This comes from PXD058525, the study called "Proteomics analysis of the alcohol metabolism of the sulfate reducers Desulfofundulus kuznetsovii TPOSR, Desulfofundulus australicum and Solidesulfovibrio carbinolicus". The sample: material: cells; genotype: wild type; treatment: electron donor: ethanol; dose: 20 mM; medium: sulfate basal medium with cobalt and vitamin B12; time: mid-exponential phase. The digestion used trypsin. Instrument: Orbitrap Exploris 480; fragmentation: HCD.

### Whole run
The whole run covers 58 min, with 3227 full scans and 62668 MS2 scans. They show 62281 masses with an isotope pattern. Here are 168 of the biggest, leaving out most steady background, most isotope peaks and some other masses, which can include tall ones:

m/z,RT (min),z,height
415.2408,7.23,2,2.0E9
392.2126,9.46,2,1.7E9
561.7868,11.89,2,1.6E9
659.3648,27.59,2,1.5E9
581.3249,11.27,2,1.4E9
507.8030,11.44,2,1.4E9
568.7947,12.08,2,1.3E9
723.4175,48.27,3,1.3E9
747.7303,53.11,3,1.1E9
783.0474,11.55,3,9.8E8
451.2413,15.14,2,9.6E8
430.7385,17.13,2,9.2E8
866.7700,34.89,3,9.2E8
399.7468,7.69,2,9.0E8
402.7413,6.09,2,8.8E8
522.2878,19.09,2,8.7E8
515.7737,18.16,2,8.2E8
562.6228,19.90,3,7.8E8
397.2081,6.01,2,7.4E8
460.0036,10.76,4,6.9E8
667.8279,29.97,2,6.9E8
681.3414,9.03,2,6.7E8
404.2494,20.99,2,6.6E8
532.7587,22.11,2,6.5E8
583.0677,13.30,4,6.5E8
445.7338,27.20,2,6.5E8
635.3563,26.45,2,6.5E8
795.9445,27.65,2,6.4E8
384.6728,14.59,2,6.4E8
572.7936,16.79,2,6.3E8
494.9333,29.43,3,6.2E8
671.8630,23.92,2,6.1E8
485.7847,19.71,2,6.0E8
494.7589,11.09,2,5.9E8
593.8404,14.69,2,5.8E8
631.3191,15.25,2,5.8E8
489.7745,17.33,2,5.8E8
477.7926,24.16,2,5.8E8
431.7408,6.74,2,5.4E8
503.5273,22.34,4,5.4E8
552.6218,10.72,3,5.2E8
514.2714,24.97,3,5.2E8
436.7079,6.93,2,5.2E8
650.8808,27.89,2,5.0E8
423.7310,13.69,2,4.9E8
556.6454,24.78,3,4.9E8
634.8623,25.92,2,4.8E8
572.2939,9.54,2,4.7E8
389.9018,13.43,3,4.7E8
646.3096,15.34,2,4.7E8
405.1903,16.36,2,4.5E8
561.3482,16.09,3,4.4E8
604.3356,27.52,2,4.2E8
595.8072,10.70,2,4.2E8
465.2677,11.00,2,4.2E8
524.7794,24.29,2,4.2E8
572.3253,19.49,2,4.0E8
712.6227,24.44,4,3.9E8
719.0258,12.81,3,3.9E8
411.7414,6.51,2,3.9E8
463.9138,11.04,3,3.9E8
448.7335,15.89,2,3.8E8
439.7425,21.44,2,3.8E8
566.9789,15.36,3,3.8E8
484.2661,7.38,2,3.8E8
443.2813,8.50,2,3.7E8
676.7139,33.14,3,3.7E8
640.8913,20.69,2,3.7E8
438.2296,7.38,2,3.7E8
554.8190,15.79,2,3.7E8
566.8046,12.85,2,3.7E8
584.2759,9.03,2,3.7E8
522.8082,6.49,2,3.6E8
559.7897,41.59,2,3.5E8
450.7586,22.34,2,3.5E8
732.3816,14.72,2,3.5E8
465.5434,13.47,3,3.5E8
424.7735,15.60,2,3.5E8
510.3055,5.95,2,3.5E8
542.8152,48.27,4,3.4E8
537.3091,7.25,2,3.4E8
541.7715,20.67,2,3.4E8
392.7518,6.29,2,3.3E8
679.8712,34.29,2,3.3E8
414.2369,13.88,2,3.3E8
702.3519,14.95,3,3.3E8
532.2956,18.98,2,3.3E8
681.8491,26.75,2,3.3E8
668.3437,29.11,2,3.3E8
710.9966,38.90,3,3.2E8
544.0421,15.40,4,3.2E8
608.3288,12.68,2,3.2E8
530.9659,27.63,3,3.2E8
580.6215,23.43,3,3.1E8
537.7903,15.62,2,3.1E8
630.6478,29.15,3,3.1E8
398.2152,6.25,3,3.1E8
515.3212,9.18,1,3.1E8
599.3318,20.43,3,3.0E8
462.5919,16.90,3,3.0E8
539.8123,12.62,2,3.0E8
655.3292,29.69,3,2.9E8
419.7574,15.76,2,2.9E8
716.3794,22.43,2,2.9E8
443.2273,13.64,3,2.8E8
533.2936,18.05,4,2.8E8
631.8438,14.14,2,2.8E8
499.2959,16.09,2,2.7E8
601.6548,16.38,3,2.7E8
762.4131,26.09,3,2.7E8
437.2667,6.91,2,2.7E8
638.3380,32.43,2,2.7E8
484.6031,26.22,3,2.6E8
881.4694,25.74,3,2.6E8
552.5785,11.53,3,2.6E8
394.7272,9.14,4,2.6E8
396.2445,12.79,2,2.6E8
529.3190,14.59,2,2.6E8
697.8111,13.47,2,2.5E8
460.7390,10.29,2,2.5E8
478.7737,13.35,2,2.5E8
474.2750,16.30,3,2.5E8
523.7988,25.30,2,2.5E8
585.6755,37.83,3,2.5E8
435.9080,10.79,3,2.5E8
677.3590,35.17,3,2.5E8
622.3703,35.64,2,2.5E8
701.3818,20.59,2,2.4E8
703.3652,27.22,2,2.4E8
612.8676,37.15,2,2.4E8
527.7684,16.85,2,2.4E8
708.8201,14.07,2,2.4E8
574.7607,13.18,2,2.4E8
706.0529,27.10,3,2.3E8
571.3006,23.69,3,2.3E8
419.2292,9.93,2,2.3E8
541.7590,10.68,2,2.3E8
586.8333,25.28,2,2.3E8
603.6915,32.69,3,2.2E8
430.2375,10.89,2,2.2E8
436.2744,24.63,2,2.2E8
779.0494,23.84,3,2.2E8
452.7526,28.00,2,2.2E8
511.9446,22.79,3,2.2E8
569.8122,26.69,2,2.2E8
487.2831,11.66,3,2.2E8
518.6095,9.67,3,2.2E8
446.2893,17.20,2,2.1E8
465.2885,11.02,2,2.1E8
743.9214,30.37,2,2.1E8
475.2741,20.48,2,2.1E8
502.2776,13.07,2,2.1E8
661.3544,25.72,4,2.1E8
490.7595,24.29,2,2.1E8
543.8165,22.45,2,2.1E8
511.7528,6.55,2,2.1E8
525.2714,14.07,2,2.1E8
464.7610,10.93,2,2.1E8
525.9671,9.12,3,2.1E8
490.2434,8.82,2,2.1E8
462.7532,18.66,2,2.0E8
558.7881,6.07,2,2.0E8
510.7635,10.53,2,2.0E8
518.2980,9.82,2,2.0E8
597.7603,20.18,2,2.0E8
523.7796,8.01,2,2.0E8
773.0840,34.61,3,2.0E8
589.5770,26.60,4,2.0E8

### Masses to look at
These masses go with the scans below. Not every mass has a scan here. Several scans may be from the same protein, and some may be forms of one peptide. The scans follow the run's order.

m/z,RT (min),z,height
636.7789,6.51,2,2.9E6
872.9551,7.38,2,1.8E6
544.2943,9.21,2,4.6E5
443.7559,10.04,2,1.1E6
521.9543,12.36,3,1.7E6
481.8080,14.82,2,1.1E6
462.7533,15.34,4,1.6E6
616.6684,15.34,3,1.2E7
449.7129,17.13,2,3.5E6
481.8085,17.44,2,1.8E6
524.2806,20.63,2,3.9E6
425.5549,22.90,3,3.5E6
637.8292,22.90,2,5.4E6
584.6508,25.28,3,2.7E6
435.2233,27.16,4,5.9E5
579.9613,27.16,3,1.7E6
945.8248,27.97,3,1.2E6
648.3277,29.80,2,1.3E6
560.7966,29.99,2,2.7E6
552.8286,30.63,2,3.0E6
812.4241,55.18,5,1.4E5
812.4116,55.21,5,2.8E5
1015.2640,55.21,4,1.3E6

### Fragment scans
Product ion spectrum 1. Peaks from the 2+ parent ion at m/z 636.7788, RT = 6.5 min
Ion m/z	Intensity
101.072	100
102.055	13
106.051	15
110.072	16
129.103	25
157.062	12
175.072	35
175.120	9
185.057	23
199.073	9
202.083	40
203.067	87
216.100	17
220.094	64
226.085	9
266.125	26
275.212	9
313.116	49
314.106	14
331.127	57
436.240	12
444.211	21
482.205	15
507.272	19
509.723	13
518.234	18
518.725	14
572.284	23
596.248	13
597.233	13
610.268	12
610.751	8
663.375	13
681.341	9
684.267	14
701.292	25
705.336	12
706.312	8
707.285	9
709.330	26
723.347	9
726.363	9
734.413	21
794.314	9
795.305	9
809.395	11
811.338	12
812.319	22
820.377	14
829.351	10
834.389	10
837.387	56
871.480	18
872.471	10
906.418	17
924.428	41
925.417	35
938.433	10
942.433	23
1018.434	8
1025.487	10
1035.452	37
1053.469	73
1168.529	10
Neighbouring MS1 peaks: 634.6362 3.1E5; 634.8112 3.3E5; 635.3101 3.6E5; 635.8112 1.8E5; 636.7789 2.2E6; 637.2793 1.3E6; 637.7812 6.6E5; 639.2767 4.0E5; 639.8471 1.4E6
Matched peaks: y1 = 106.051, y2 = 220.094, y6 = 701.292, y7 = 829.351, y8 = 942.433, b2 = 203.067, b3 = 331.127, b4 = 444.211, b6 = 709.330, b7 = 837.387, b8 = 924.428, b9 = 1053.469, y2-H2O = 202.083, y6-NH3 = 684.267, y7-H2O = 811.338, y7-NH3 = 812.319, y8-NH3 = 925.417, b2-H2O = 185.057, b3-H2O = 313.116, b3-NH3 = 314.106, b8-H2O = 906.418, b9-H2O = 1035.452, b9-H2O++ = 518.234, b9-NH3++ = 518.725, a2 = 175.072, a7 = 809.395, internal-SQ = 216.100, internal-QH = 266.125, internal-HQSE = 482.205, internal-QLQH = 507.272, imm. Q = 101.072, imm. E = 102.055, imm. H = 110.072
Candidate sequences:
#1 DSQLQHQSENS	99%

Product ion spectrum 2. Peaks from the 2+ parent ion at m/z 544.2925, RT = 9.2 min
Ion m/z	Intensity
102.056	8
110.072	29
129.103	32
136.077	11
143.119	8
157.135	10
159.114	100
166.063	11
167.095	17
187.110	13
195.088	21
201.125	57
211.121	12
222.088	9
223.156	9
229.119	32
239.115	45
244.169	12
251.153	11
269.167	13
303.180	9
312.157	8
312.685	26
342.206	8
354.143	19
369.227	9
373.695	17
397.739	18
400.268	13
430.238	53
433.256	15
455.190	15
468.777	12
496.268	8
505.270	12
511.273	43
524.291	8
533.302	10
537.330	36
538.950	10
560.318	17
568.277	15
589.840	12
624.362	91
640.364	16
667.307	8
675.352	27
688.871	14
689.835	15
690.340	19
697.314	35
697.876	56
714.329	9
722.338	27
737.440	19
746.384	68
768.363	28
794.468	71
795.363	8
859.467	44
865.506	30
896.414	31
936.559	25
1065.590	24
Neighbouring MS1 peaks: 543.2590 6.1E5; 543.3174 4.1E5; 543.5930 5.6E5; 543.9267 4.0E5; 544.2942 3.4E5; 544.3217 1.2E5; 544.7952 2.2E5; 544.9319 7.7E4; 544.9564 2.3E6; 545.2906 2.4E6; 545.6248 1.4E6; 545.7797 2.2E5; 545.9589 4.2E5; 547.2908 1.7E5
Matched peaks: y2 = 303.180, y4 = 560.318, y5 = 675.352, y6 = 746.384, y6++ = 373.695, y7 = 859.467, y7++ = 430.238, b2 = 229.119, b3 = 342.206, a2 = 201.125, imm. E = 102.056
Candidate sequences:
#1 DIIADKEQR	75%
#2 other	25%
Likely interfering peptide: THDTIEAAGLSHRPK/3 at m/z 544.96, with b2 = 239.115, y2 = 244.169, b3 = 354.143, y3 = 400.268, b4 = 455.190, y4 = 537.330, b5 = 568.277, y5 = 624.362, y7 = 794.468, y8 = 865.506, b9 = 896.414, y10 = 1065.590

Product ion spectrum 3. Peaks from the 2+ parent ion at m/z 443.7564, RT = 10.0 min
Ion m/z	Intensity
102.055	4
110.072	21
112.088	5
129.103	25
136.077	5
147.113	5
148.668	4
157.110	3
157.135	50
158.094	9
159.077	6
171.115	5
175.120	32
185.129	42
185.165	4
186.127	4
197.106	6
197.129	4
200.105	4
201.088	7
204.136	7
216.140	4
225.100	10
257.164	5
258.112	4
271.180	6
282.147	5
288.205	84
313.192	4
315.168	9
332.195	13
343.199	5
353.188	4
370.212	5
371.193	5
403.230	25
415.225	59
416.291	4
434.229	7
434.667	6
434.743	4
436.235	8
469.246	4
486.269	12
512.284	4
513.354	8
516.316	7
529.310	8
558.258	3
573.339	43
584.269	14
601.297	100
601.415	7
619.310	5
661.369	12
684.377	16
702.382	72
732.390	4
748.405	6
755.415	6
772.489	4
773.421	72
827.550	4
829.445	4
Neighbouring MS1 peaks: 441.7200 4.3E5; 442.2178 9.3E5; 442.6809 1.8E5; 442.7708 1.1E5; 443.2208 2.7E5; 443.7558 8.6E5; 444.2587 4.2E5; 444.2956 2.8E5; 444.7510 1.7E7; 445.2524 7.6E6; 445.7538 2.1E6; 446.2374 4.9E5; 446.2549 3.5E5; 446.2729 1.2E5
Matched peaks: y1 = 147.113, y2 = 204.136, y3 = 332.195, y4 = 403.230, y5 = 516.316, y6 = 573.339, y7 = 702.382, y8 = 773.421, b2 = 185.129, b4 = 371.193, y1-H2O = 129.103, y2-H2O = 186.127, y3-NH3 = 315.168, y7-H2O = 684.377, y8-H2O = 755.415, b4-H2O = 353.188, a2 = 157.135, a4 = 343.199, internal-GL = 171.115, internal-AQ = 200.105, internal-AE = 201.088, internal-AEG = 258.112, internal-GLAQ = 370.212, imm. E = 102.055
Candidate sequences:
#1 IAEGLAQGK	99%
Likely interfering peptide: RLTDDIR/2 at m/z 444.75, with y1 = 175.120, y2 = 288.205, b4 = 486.269, b5 = 601.297, y5 = 619.310, y6 = 732.390

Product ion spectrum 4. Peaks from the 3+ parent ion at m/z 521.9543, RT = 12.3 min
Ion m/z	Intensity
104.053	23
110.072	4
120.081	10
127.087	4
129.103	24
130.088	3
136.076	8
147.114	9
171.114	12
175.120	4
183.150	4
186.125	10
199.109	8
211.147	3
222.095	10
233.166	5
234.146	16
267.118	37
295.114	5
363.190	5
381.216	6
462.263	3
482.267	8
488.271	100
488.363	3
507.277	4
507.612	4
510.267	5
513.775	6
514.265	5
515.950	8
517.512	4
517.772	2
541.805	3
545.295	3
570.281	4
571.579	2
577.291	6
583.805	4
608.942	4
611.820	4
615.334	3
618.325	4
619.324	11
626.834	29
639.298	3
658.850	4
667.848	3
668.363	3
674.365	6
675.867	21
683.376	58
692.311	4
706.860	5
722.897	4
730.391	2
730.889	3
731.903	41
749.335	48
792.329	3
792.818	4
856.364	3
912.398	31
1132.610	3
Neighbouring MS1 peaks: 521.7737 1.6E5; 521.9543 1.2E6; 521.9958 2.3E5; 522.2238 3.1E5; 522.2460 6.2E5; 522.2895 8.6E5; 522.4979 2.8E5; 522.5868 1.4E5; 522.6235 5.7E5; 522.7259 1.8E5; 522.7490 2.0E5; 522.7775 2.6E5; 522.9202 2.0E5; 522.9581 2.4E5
Matched peaks: y1 = 147.114, y2 = 234.146, y3 = 381.216, y5 = 639.298, y10++ = 626.834, y11++ = 683.376, y12++ = 731.903, y12+++ = 488.271, b2 = 199.109, y1-H2O = 129.103, y1-NH3 = 130.088, y10-NH3++ = 618.325, y11-H2O++ = 674.365, y12-H2O++ = 722.897, b10-NH3++ = 583.805, a2 = 171.114, prec-H2O+++ = 515.950, imm. F = 120.081
Candidate sequences:
#1 TPLIRSEKEEFSK	99%

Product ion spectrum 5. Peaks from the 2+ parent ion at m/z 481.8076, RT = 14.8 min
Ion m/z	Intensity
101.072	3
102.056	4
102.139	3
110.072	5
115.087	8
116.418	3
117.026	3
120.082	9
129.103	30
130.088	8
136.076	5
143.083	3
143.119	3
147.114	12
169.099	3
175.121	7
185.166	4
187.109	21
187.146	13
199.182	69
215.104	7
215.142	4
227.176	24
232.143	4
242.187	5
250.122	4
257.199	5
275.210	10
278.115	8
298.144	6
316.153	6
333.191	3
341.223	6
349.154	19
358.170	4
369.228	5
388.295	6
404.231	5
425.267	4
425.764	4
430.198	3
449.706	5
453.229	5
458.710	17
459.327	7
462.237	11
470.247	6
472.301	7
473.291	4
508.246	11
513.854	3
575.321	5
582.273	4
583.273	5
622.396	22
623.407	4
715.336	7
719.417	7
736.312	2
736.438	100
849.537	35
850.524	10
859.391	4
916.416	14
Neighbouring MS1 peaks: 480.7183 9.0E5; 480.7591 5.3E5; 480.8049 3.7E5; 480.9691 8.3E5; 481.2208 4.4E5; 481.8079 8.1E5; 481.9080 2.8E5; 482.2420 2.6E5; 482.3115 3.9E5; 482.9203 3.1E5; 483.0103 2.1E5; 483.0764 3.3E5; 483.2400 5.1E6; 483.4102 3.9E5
Matched peaks: y1 = 147.114, y2 = 275.210, y3 = 388.295, y4 = 459.327, y5 = 622.396, y6 = 736.438, y7++ = 425.267, b2 = 227.176, b3 = 341.223, b5 = 575.321, y1-H2O = 129.103, y1-NH3 = 130.088, y2-H2O = 257.199, y6-NH3 = 719.417, a2 = 199.182, prec-NH3++ = 473.291, internal-LK = 242.187, internal-NY-CO = 250.122, internal-NY = 278.115, internal-NYA = 349.154, internal-LNYA = 462.237, imm. Y = 136.076
Candidate sequences:
#1 LLNYALKK	99%

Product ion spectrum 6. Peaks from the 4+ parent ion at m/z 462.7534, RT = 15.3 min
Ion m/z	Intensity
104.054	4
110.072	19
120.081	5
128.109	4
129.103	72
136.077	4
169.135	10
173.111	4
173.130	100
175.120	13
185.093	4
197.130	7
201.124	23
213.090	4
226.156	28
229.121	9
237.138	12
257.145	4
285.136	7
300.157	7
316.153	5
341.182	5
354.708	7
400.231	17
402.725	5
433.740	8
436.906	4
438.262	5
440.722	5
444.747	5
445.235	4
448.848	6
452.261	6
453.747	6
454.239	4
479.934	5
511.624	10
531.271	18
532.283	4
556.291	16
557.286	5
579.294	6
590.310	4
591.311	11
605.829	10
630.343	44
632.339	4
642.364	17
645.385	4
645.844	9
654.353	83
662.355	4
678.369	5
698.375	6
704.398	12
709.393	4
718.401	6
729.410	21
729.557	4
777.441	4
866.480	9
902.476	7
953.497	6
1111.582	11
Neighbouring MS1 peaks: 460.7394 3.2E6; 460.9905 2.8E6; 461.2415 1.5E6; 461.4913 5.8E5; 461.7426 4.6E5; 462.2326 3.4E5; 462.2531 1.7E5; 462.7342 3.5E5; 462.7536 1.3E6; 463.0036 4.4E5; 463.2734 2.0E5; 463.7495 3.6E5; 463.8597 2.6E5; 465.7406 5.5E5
Matched peaks: y1 = 175.120, y3 = 400.231, y4 = 531.271, y5 = 630.343, y6 = 729.410, y7 = 866.480, y7++ = 433.740, y8 = 953.497, y10 = 1111.582, y10++ = 556.291, y11++ = 605.829, y12++ = 654.353, y13++ = 718.401, y14+++ = 511.624, b2 = 201.124, b3 = 316.153, y12-NH3++ = 645.844, y13-H2O++ = 709.393, a2 = 173.130, internal-PV-CO = 169.135, internal-DP-CO = 185.093, internal-PV = 197.130, internal-DP = 213.090, internal-PK = 226.156, internal-LD = 229.121, internal-HV = 237.138, internal-DPK = 341.182, internal-PVSASH = 579.294, imm. M = 104.054, imm. H = 110.072
Candidate sequences:
#1 SLDPKPVSASHVVMPQR	99%

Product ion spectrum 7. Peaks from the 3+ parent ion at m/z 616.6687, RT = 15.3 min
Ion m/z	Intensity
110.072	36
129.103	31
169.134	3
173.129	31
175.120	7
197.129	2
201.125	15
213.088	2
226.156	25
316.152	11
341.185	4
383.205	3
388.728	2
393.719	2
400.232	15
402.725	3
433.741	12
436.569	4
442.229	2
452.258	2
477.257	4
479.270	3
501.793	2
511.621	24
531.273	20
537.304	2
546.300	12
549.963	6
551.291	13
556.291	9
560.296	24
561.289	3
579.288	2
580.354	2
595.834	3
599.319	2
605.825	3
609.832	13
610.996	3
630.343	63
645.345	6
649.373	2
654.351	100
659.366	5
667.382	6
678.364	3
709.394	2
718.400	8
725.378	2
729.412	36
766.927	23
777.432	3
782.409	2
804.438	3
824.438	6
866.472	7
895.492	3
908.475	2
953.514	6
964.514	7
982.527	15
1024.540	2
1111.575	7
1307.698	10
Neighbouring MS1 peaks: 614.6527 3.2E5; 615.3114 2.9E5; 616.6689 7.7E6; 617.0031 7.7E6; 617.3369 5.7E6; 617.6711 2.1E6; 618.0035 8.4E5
Same neutral mass as scan 6, at another charge and at about the same time. The peaks in common include that scan's y7, y7++, y10, y10++, y11++, y12++, y13++ and y14+++.
Matched peaks: y1 = 175.120, y3 = 400.232, y4 = 531.273, y5 = 630.343, y6 = 729.412, y7 = 866.472, y7++ = 433.741, y8++ = 477.257, y9 = 1024.540, y10 = 1111.575, y10++ = 556.291, y11++ = 605.825, y12 = 1307.698, y12++ = 654.351, y13++ = 718.400, y14++ = 766.927, y14+++ = 511.621, y15++ = 824.438, y15+++ = 549.963, b2 = 201.125, b3 = 316.152, b9 = 895.492, b10 = 982.527, b11++ = 560.296, b12++ = 609.832, b13++ = 659.366, y3-NH3 = 383.205, y12-H2O++ = 645.345, y13-H2O++ = 709.394, b10-H2O = 964.514, b11-H2O++ = 551.291, a2 = 173.129, prec-NH3+++ = 610.996, internal-PV-CO = 169.134, internal-PV = 197.129, internal-DP = 213.088, internal-PK = 226.156, internal-DPK = 341.185, internal-PVSAS = 442.229, internal-PVSASH = 579.288, imm. H = 110.072
Candidate sequences:
#1 SLDPKPVSASHVVMPQR	99%

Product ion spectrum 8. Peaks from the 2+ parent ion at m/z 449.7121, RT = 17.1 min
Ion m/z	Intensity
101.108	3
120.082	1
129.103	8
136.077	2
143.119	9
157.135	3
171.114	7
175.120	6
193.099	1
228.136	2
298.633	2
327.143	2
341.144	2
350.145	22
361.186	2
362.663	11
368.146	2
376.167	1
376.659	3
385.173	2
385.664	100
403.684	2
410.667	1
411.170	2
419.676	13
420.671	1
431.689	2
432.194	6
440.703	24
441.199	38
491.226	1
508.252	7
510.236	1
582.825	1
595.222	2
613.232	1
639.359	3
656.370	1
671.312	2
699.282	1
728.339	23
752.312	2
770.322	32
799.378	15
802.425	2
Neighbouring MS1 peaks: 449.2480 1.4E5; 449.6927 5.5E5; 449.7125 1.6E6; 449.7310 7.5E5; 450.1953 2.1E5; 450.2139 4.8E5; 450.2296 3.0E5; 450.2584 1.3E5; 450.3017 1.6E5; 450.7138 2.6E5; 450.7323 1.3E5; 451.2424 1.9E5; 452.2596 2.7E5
Matched peaks: -
Candidate sequences: no peptide assigned
Some peaks fit a peptide that may have been co-isolated: VAGYFGER/2 at m/z 449.73, with b2 = 171.114, y1 = 175.120, b3 = 228.136, y3 = 361.186, y4 = 508.252, y5 = 671.312, y6 = 728.339, y7 = 799.378

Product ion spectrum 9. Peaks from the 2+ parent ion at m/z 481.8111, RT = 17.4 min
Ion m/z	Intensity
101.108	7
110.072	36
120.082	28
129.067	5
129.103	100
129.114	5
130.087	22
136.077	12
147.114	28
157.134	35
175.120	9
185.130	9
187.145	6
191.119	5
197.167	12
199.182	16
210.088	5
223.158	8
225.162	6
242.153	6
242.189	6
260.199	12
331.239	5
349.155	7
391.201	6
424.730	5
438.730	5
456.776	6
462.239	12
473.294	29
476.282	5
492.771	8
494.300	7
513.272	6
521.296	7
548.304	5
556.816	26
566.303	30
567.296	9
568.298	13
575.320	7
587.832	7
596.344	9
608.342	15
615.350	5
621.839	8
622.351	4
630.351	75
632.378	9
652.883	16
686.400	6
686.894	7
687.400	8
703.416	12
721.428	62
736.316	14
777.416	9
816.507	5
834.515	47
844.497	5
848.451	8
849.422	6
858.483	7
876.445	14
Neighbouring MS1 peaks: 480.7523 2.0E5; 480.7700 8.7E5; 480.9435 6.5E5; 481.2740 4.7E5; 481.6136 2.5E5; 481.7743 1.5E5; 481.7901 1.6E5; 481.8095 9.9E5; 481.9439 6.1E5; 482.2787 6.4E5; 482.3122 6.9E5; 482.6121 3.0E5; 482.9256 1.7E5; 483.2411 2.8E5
Matched peaks: y1 = 147.114, y2 = 260.199, y3 = 331.239, y4 = 494.300, y5 = 608.342, y6 = 721.428, y7 = 834.515, b2 = 242.189, b5 = 632.378, b6 = 703.416, b7 = 816.507, y1-H2O = 129.103, y1-NH3 = 130.087, b2-NH3 = 225.162, b5-NH3 = 615.350, b6-NH3 = 686.400, a1 = 101.108, prec-NH3++ = 473.294, internal-NYA = 349.155, internal-LNY = 391.201, internal-LNYA = 462.239, imm. Y = 136.077
Candidate sequences:
#1 KLLNYALK	99%

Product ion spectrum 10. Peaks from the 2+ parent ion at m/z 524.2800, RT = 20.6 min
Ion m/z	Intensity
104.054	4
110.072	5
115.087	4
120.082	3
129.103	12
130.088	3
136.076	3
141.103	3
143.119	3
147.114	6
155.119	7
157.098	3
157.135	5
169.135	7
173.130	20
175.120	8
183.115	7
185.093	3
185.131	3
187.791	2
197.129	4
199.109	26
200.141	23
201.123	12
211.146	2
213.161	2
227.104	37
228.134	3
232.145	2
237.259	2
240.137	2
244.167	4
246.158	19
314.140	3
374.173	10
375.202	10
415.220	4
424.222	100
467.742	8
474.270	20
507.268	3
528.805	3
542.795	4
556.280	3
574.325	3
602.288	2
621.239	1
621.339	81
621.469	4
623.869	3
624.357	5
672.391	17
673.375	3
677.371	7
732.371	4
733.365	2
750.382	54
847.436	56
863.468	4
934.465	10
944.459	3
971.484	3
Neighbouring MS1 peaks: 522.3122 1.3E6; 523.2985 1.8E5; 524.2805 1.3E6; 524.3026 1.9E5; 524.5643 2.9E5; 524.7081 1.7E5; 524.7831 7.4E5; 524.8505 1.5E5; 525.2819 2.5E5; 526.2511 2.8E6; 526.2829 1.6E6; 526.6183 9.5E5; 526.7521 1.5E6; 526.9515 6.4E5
Matched peaks: y1 = 175.120, y2 = 246.158, y3 = 375.202, y4 = 474.270, y5 = 621.339, y6 = 750.382, y7 = 847.436, y7++ = 424.222, y8 = 934.465, y8++ = 467.742, b2 = 201.123, y6-H2O = 732.371, y7-H2O++ = 415.220, b2-H2O = 183.115, b5-H2O = 556.280, a2 = 173.130, internal-SP-CO = 157.098, internal-SP = 185.093, internal-PE-CO = 199.109, internal-PE = 227.104, internal-PEF = 374.173, internal-PEFVE = 602.288, imm. F = 120.082
Candidate sequences:
#1 LSPEFVEAR	99%

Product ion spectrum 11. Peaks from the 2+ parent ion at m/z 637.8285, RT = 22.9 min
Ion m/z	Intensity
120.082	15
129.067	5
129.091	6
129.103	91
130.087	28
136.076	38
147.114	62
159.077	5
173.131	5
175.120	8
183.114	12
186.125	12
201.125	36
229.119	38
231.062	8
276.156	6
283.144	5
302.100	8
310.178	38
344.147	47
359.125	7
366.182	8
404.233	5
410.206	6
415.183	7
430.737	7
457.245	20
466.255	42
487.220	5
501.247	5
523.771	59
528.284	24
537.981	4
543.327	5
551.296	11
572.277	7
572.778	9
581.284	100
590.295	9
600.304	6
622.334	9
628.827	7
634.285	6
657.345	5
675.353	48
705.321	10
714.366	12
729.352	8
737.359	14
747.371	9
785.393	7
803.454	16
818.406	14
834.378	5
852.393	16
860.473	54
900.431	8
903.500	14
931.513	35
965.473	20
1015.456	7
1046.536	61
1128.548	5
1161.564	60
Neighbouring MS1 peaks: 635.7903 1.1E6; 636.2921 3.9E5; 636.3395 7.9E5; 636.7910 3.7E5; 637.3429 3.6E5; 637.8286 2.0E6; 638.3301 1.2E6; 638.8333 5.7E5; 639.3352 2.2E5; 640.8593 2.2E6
Matched peaks: y1 = 147.114, y2 = 310.178, y3 = 457.245, y4 = 528.284, y5 = 675.353, y6 = 803.454, y7 = 860.473, y7++ = 430.737, y8 = 931.513, y8++ = 466.255, y9 = 1046.536, y9++ = 523.771, y10 = 1161.564, y10++ = 581.284, b2 = 229.119, b3 = 344.147, b4 = 415.183, b6 = 600.304, b7 = 747.371, b8 = 818.406, b9 = 965.473, b10 = 1128.548, y1-H2O = 129.103, y1-NH3 = 130.087, y10-H2O++ = 572.277, y10-NH3++ = 572.778, b7-H2O = 729.352, a2 = 201.125, prec-H2O++ = 628.827, internal-AG = 129.067, internal-GK = 186.125, internal-DD = 231.062, internal-DDA = 302.100, internal-FAF = 366.182, internal-AGKF = 404.233, imm. F = 120.082, imm. Y = 136.076
Candidate sequences:
#1 IDDAGKFAFYK	99%

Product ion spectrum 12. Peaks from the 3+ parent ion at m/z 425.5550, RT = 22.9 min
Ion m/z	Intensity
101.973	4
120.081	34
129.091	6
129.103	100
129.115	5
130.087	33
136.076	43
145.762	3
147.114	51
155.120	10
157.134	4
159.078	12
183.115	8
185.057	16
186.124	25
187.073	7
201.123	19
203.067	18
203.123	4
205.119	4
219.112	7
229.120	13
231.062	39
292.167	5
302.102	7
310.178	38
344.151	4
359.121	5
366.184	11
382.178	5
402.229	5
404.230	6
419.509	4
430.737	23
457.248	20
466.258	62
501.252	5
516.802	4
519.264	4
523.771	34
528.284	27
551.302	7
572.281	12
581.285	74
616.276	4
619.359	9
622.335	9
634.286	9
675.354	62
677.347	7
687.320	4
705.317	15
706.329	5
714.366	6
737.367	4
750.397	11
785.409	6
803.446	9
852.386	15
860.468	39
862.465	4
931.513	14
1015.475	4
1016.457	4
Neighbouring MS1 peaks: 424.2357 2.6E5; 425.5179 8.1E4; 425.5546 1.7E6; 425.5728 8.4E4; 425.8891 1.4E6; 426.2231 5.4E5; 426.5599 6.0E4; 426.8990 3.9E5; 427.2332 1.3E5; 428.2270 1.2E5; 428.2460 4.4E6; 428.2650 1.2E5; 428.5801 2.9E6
The same neutral mass as scan 11, at another charge and at about the same time. Recurring here: that scan's y5, y6, y7, y7++, y8, y8++, y9++ and y10++.
Matched peaks: y1 = 147.114, y2 = 310.178, y3 = 457.248, y4 = 528.284, y5 = 675.354, y6 = 803.446, y6++ = 402.229, y7 = 860.468, y7++ = 430.737, y8 = 931.513, y8++ = 466.258, y9++ = 523.771, y10++ = 581.285, b2 = 229.120, b3 = 344.151, y1-H2O = 129.103, y1-NH3 = 130.087, y2-H2O = 292.167, y10-H2O++ = 572.281, a2 = 201.123, internal-DA-CO = 159.078, internal-GK = 186.124, internal-DA = 187.073, internal-DD-CO = 203.067, internal-FA = 219.112, internal-DD = 231.062, internal-DDA = 302.102, internal-DDAG = 359.121, internal-FAF = 366.184, internal-AFY = 382.178, internal-AGKF = 404.230, imm. F = 120.081, imm. Y = 136.076
Candidate sequences:
#1 IDDAGKFAFYK	99%

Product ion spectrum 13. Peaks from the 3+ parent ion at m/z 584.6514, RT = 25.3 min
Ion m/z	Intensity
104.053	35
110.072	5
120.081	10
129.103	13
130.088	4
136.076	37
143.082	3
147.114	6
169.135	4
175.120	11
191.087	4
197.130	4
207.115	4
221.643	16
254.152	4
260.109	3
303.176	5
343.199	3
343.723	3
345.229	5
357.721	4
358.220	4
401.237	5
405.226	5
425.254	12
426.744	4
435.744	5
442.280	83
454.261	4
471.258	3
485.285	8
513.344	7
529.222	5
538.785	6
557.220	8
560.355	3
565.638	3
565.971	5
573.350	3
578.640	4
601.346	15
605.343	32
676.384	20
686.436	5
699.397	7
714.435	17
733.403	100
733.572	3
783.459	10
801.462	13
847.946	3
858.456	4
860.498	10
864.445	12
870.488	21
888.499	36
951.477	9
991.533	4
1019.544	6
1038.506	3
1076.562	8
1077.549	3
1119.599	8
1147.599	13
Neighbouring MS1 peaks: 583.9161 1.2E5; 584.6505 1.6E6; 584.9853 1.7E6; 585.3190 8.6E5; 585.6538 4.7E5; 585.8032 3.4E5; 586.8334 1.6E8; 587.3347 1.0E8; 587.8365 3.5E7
Matched peaks: y1 = 175.120, y3 = 345.229, y4 = 442.280, y4++ = 221.643, y5 = 605.343, y5++ = 303.176, y6 = 676.384, y7 = 733.403, y8 = 864.445, y9 = 951.477, y10 = 1038.506, b3 = 405.226, b5 = 601.346, b6 = 714.435, b6++ = 357.721, b7 = 801.462, b7++ = 401.237, b8 = 888.499, b9 = 1019.544, b10 = 1076.562, b10++ = 538.785, b11 = 1147.599, y4-NH3 = 425.254, b7-H2O = 783.459, b8-H2O = 870.488, b8-H2O++ = 435.744, a5 = 573.350, a6 = 686.436, a8 = 860.498, a11 = 1119.599, internal-PV-CO = 169.135, internal-PV = 197.130, internal-MGA = 260.109, imm. M = 104.053, imm. F = 120.081, imm. Y = 136.076
Candidate sequences:
#1 FTRPVLSSMGAYPAVR	99%

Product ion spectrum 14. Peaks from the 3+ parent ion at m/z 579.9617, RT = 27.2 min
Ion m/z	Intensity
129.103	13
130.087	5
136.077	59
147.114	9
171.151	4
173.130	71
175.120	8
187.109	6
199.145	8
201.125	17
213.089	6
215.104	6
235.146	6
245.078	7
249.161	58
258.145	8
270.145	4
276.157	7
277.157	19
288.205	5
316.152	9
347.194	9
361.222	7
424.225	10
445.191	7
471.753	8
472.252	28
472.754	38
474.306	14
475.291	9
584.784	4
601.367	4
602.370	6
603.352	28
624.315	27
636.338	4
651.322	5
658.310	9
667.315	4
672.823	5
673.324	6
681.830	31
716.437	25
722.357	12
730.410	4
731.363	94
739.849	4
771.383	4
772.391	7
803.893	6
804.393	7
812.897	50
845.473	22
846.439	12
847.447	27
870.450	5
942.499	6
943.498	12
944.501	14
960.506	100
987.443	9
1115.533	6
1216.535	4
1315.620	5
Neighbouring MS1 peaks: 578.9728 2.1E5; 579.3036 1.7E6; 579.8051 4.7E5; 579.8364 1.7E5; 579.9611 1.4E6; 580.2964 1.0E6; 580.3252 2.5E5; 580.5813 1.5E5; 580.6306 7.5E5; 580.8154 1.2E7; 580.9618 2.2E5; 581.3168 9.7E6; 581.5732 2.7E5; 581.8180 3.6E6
Matched peaks: y1 = 147.114, y2 = 276.157, y3 = 347.194, y4 = 475.291, y9++ = 624.315, y10++ = 681.830, y11++ = 731.363, y12++ = 812.897, b2 = 277.157, y1-H2O = 129.103, y1-NH3 = 130.087, y2-H2O = 258.145, y10-H2O++ = 672.823, y11-H2O++ = 722.357, y12-H2O++ = 803.893, a2 = 249.161, internal-VD-CO = 187.109, internal-VD = 215.104, internal-WERW = 658.310, imm. Y = 136.077, y10-H2O++ isotope = 673.324, y12-H2O++ isotope = 804.393
Candidate sequences:
#1 LYVDWERWDKAEK	99%
Likely interfering peptide: SIDELELSVR/2 at m/z 580.82, with y1 = 175.120, b2 = 201.125, b3 = 316.152, y3 = 361.222, y4 = 474.306, y5 = 603.352, y6 = 716.437, y7 = 845.473, y8 = 960.506

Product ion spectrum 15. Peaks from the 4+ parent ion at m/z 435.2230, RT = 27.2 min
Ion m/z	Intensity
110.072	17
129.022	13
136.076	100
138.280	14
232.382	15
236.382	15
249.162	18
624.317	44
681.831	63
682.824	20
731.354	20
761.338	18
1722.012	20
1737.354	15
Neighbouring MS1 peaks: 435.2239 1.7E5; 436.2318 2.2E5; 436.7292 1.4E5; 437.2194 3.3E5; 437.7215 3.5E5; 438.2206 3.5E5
Same neutral mass as scan 14, at another charge and at about the same time. The peaks in common include that scan's y9++, y10++ and y11++.
Matched peaks: y9++ = 624.317, y10++ = 681.831, y11++ = 731.354, a2 = 249.162, imm. Y = 136.076
Candidate sequences:
#1 LYVDWERWDKAEK	90%

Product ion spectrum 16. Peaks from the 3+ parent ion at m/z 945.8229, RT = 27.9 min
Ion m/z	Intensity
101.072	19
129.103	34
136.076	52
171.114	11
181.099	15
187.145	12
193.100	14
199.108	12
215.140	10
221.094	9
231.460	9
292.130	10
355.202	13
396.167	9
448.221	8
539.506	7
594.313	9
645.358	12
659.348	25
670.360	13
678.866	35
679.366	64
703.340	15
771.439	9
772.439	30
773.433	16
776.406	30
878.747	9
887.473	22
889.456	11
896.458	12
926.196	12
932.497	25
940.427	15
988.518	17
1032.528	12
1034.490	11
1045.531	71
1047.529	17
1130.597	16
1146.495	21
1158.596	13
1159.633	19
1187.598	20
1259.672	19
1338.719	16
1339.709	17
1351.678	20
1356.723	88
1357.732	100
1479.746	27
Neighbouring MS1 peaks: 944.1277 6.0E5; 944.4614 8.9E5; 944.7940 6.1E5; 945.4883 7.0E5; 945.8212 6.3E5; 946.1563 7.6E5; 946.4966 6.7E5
Matched peaks: -
Candidate sequences: no reliable match

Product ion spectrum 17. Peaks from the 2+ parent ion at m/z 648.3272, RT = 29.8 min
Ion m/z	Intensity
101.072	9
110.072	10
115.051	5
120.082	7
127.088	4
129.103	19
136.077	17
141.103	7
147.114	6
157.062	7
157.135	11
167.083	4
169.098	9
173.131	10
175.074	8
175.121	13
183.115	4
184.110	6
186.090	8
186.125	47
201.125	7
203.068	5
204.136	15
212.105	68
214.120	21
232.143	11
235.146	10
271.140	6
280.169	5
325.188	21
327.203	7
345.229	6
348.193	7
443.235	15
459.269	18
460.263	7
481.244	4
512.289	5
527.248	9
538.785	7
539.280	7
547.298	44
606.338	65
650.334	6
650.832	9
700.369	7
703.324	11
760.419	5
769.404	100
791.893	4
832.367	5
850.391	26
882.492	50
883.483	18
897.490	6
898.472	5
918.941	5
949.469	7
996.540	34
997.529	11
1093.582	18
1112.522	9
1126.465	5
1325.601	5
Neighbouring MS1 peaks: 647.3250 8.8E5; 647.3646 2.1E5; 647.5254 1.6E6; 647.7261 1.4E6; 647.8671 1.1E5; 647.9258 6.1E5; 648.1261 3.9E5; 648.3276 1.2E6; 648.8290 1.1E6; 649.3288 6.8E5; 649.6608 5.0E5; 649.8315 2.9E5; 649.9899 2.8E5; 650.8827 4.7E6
Matched peaks: y1 = 175.121, y2 = 232.143, y3 = 345.229, y4 = 459.269, y5 = 606.338, y6 = 769.404, y7 = 882.492, y8 = 996.540, y9 = 1093.582, y9++ = 547.298, b2 = 203.068, b5 = 527.248, y9-NH3++ = 538.785, a2 = 175.074, internal-PN-CO = 184.110, internal-PN = 212.105, internal-PNL = 325.188, imm. F = 120.082, imm. Y = 136.077
Candidate sequences:
#1 SDPNLYFNLGR	99%

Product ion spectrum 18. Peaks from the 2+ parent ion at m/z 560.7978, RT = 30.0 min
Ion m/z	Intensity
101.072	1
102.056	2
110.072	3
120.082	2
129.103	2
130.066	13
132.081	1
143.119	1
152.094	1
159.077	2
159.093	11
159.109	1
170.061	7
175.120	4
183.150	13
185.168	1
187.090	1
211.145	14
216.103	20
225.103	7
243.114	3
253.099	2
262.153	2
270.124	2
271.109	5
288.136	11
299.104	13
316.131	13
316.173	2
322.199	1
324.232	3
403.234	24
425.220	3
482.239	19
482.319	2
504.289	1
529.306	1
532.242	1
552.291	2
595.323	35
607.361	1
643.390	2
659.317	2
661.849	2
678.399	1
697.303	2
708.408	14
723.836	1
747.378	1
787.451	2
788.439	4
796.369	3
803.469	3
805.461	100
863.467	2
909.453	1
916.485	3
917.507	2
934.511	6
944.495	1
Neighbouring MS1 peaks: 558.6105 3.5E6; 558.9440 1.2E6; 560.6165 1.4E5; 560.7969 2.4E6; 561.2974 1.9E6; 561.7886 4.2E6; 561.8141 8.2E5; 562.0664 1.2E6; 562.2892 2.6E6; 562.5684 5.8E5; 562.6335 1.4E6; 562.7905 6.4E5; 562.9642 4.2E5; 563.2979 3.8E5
Matched peaks: y1 = 175.120, y2 = 262.153, y3 = 425.220, y4 = 482.239, y5 = 595.323, y6 = 708.408, y7 = 805.461, y7++ = 403.234, y8 = 934.511, b2 = 316.131, y7-H2O = 787.451, y7-NH3 = 788.439, a2 = 288.136, internal-PL-CO = 183.150, internal-PL = 211.145, internal-PLL = 324.232, imm. E = 102.056, imm. W = 159.093
Candidate sequences:
#1 WEPLLGYSR	99%

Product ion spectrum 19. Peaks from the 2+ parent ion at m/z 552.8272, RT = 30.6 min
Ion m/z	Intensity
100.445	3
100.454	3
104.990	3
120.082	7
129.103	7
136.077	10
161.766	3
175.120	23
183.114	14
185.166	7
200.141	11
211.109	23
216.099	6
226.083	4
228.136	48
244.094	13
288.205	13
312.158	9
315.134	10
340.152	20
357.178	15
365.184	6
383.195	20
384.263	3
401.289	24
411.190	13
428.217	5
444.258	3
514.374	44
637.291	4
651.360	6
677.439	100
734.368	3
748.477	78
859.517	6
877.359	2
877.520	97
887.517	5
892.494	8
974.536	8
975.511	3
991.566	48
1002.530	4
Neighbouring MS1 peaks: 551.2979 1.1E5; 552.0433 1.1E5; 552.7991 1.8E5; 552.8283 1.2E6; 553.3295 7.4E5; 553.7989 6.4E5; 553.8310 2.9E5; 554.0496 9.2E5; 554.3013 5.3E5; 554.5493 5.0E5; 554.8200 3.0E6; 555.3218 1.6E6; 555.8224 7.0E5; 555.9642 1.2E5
Matched peaks: y1 = 175.120, y2 = 288.205, y3 = 401.289, y4 = 514.374, y5 = 677.439, y6 = 748.477, y7 = 877.520, y8 = 991.566, b2 = 228.136, b3 = 357.178, b4 = 428.217, y3-NH3 = 384.263, y7-H2O = 859.517, y8-NH3 = 974.536, b2-NH3 = 211.109, b3-NH3 = 340.152, b4-NH3 = 411.190, a2 = 200.141, internal-NE-CO = 216.099, internal-NE-H2O = 226.083, internal-NE = 244.094, internal-NEA = 315.134, imm. Y = 136.077
Candidate sequences:
#1 LNEAYLLLR	99%

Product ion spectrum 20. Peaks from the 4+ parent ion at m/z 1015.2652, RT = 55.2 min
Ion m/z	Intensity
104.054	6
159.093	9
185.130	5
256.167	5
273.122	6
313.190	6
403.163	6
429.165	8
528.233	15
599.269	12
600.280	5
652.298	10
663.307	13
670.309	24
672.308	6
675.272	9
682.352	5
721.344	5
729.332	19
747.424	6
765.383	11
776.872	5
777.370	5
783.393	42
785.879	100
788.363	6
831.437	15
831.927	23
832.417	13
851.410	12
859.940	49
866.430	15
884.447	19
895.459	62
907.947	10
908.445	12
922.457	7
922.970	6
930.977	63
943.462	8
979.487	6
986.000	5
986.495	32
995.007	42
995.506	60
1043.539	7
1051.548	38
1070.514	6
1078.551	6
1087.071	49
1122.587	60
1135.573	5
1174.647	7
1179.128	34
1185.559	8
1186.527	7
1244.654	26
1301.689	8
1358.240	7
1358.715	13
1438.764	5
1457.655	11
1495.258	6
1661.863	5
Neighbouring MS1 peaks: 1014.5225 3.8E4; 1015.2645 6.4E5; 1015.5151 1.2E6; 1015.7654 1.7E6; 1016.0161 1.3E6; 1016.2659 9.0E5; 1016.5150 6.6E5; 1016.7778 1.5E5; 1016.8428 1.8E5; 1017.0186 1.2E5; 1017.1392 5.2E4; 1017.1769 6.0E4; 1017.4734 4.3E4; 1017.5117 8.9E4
Matched peaks: y6 = 747.424, y15 = 1661.863, y15++ = 831.437, y16++ = 859.940, y17++ = 895.459, y18++ = 930.977, y19++ = 995.007, y20++ = 1051.548, y21++ = 1087.071, y22++ = 1122.587, y23++ = 1179.128, y24++ = 1244.654, b4 = 429.165, b5 = 528.233, b6 = 599.269, b7 = 670.309, b8 = 783.393, b9 = 884.447, b10 = 1070.514, b11 = 1185.559, b14 = 1457.655, y18-NH3++ = 922.457, y19-H2O++ = 986.000, y19-NH3++ = 986.495, y21-NH3++ = 1078.551, b7-H2O = 652.298, b8-H2O = 765.383, b9-H2O = 866.430, internal-AL = 185.130, internal-AAL = 256.167, internal-SAN = 273.122, internal-ALQ = 313.190, internal-TWD = 403.163, imm. M = 104.054, imm. W = 159.093, y19++ isotope = 995.506
Candidate sequences:
#1 TPDDVAALTWDSANLMLAALQAAGPMSGDLAKDREALMK	85%
#2 PTDDVAALTWDSANLMLAALQAAGPMSGDLAKDREALMK	15%

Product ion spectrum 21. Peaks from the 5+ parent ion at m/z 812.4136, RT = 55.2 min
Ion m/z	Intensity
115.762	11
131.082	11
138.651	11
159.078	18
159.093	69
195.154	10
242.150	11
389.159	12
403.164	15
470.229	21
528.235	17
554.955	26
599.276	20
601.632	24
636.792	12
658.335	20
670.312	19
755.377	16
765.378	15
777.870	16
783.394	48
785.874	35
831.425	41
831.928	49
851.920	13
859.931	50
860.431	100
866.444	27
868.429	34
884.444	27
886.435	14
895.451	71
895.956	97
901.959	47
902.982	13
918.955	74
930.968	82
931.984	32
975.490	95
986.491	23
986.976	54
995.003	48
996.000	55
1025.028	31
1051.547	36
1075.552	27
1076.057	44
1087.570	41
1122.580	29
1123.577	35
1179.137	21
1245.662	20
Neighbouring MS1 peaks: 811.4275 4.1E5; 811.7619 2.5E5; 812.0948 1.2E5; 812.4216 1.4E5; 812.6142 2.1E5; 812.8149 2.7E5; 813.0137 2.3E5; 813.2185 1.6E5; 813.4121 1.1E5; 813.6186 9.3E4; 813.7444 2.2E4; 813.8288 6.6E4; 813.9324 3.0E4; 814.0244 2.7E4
Same neutral mass as scan 20, in a different charge state and at about the same time. The peaks in common include scan 20's y15++, y16++, y17++, y18++, y19++, y20++, y22++ and y23++.
Matched peaks: y15++ = 831.425, y16++ = 859.931, y17++ = 895.451, y18++ = 930.968, y19++ = 995.003, y20++ = 1051.547, y22++ = 1122.580, y23++ = 1179.137, b5 = 528.235, b6 = 599.276, b7 = 670.312, b8 = 783.394, b9 = 884.444, y17-H2O++ = 886.435, y19-NH3++ = 986.491, b8-H2O = 765.378, b9-H2O = 866.444, internal-VAA = 242.150, internal-TWD = 403.164, imm. W = 159.093, y15++ isotope = 831.928, y16++ isotope = 860.431, y17++ isotope = 895.956
Candidate sequences:
#1 TPDDVAALTWDSANLMLAALQAAGPMSGDLAKDREALMK	90%

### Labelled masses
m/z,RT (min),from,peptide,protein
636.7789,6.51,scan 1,DSQLQHQSENS,Acyl-CoA thioesterase (A0A4V0YQE7)
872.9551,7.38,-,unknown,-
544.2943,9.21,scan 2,DIIADKEQR (uncertain),"Uncharacterized protein (A0A4P6HLL8), if the peptide is right"
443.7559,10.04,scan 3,IAEGLAQGK,Uncharacterized protein (A0A4P6HLL8)
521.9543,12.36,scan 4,TPLIRSEKEEFSK,Uncharacterized protein (A0A4P6HLL8)
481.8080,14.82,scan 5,LLNYALKK,Uncharacterized protein (A0A4P6HLL8)
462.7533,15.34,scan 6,SLDPKPVSASHVVMPQR,Acyl-CoA thioesterase (A0A4V0YQE7)
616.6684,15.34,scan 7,SLDPKPVSASHVVMPQR,Acyl-CoA thioesterase (A0A4V0YQE7)
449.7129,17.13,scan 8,unknown,-
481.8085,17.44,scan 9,KLLNYALK,Uncharacterized protein (A0A4P6HLL8)
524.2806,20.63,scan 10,LSPEFVEAR,Uncharacterized protein (A0A4P6HLL8)
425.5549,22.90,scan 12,IDDAGKFAFYK,Branched-chain amino acid ABC transporter substrate-binding protein (A0A4P6HST2)
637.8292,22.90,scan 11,IDDAGKFAFYK,Branched-chain amino acid ABC transporter substrate-binding protein (A0A4P6HST2)
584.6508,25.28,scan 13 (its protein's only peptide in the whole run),FTRPVLSSMGAYPAVR,DUF362 domain-containing protein (A0A4P6HPG8) (rests on one peptide)
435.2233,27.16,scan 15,LYVDWERWDKAEK,Uncharacterized protein (A0A4P6HLL8)
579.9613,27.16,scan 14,LYVDWERWDKAEK,Uncharacterized protein (A0A4P6HLL8)
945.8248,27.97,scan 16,unknown,-
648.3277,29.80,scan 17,SDPNLYFNLGR,Uncharacterized protein (A0A4P6HLL8)
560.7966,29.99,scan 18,WEPLLGYSR,RidA family protein (A0A4P6HPC9)
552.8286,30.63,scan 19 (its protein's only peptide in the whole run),LNEAYLLLR,Molecular chaperone DnaJ (A0A4P6I1D6) (rests on one peptide)
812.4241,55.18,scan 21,TPDDVAALTWDSANLMLAALQAAGPMSGDLAKDREALMK,Branched-chain amino acid ABC transporter substrate-binding protein (A0A4P6HST2)
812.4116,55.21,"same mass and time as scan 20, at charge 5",TPDDVAALTWDSANLMLAALQAAGPMSGDLAKDREALMK,Branched-chain amino acid ABC transporter substrate-binding protein (A0A4P6HST2)
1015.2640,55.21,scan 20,TPDDVAALTWDSANLMLAALQAAGPMSGDLAKDREALMK,Branched-chain amino acid ABC transporter substrate-binding protein (A0A4P6HST2)

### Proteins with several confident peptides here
- Scans 1, 6 and 7: 2 peptides of Acyl-CoA thioesterase (C3Y92_01805, A0A4V0YQE7, Solidesulfovibrio carbinolicus). These scans cover residues 8-24 and 166-176 of its 176 residues.
- Scans 3, 4, 5, 9, 10, 14, 15 and 17: 7 peptides of Uncharacterized protein (C3Y92_09710, A0A4P6HLL8, Solidesulfovibrio carbinolicus). These scans cover residues 41-53, 116-124, 216-239 and 247-264 of its 272 residues. Scan 2 may belong here too.
- Scans 11, 12, 20 and 21: 2 peptides of Branched-chain amino acid ABC transporter substrate-binding protein (C3Y92_15025, A0A4P6HST2, Solidesulfovibrio carbinolicus). These scans cover residues 302-340 and 374-384 of its 388 residues.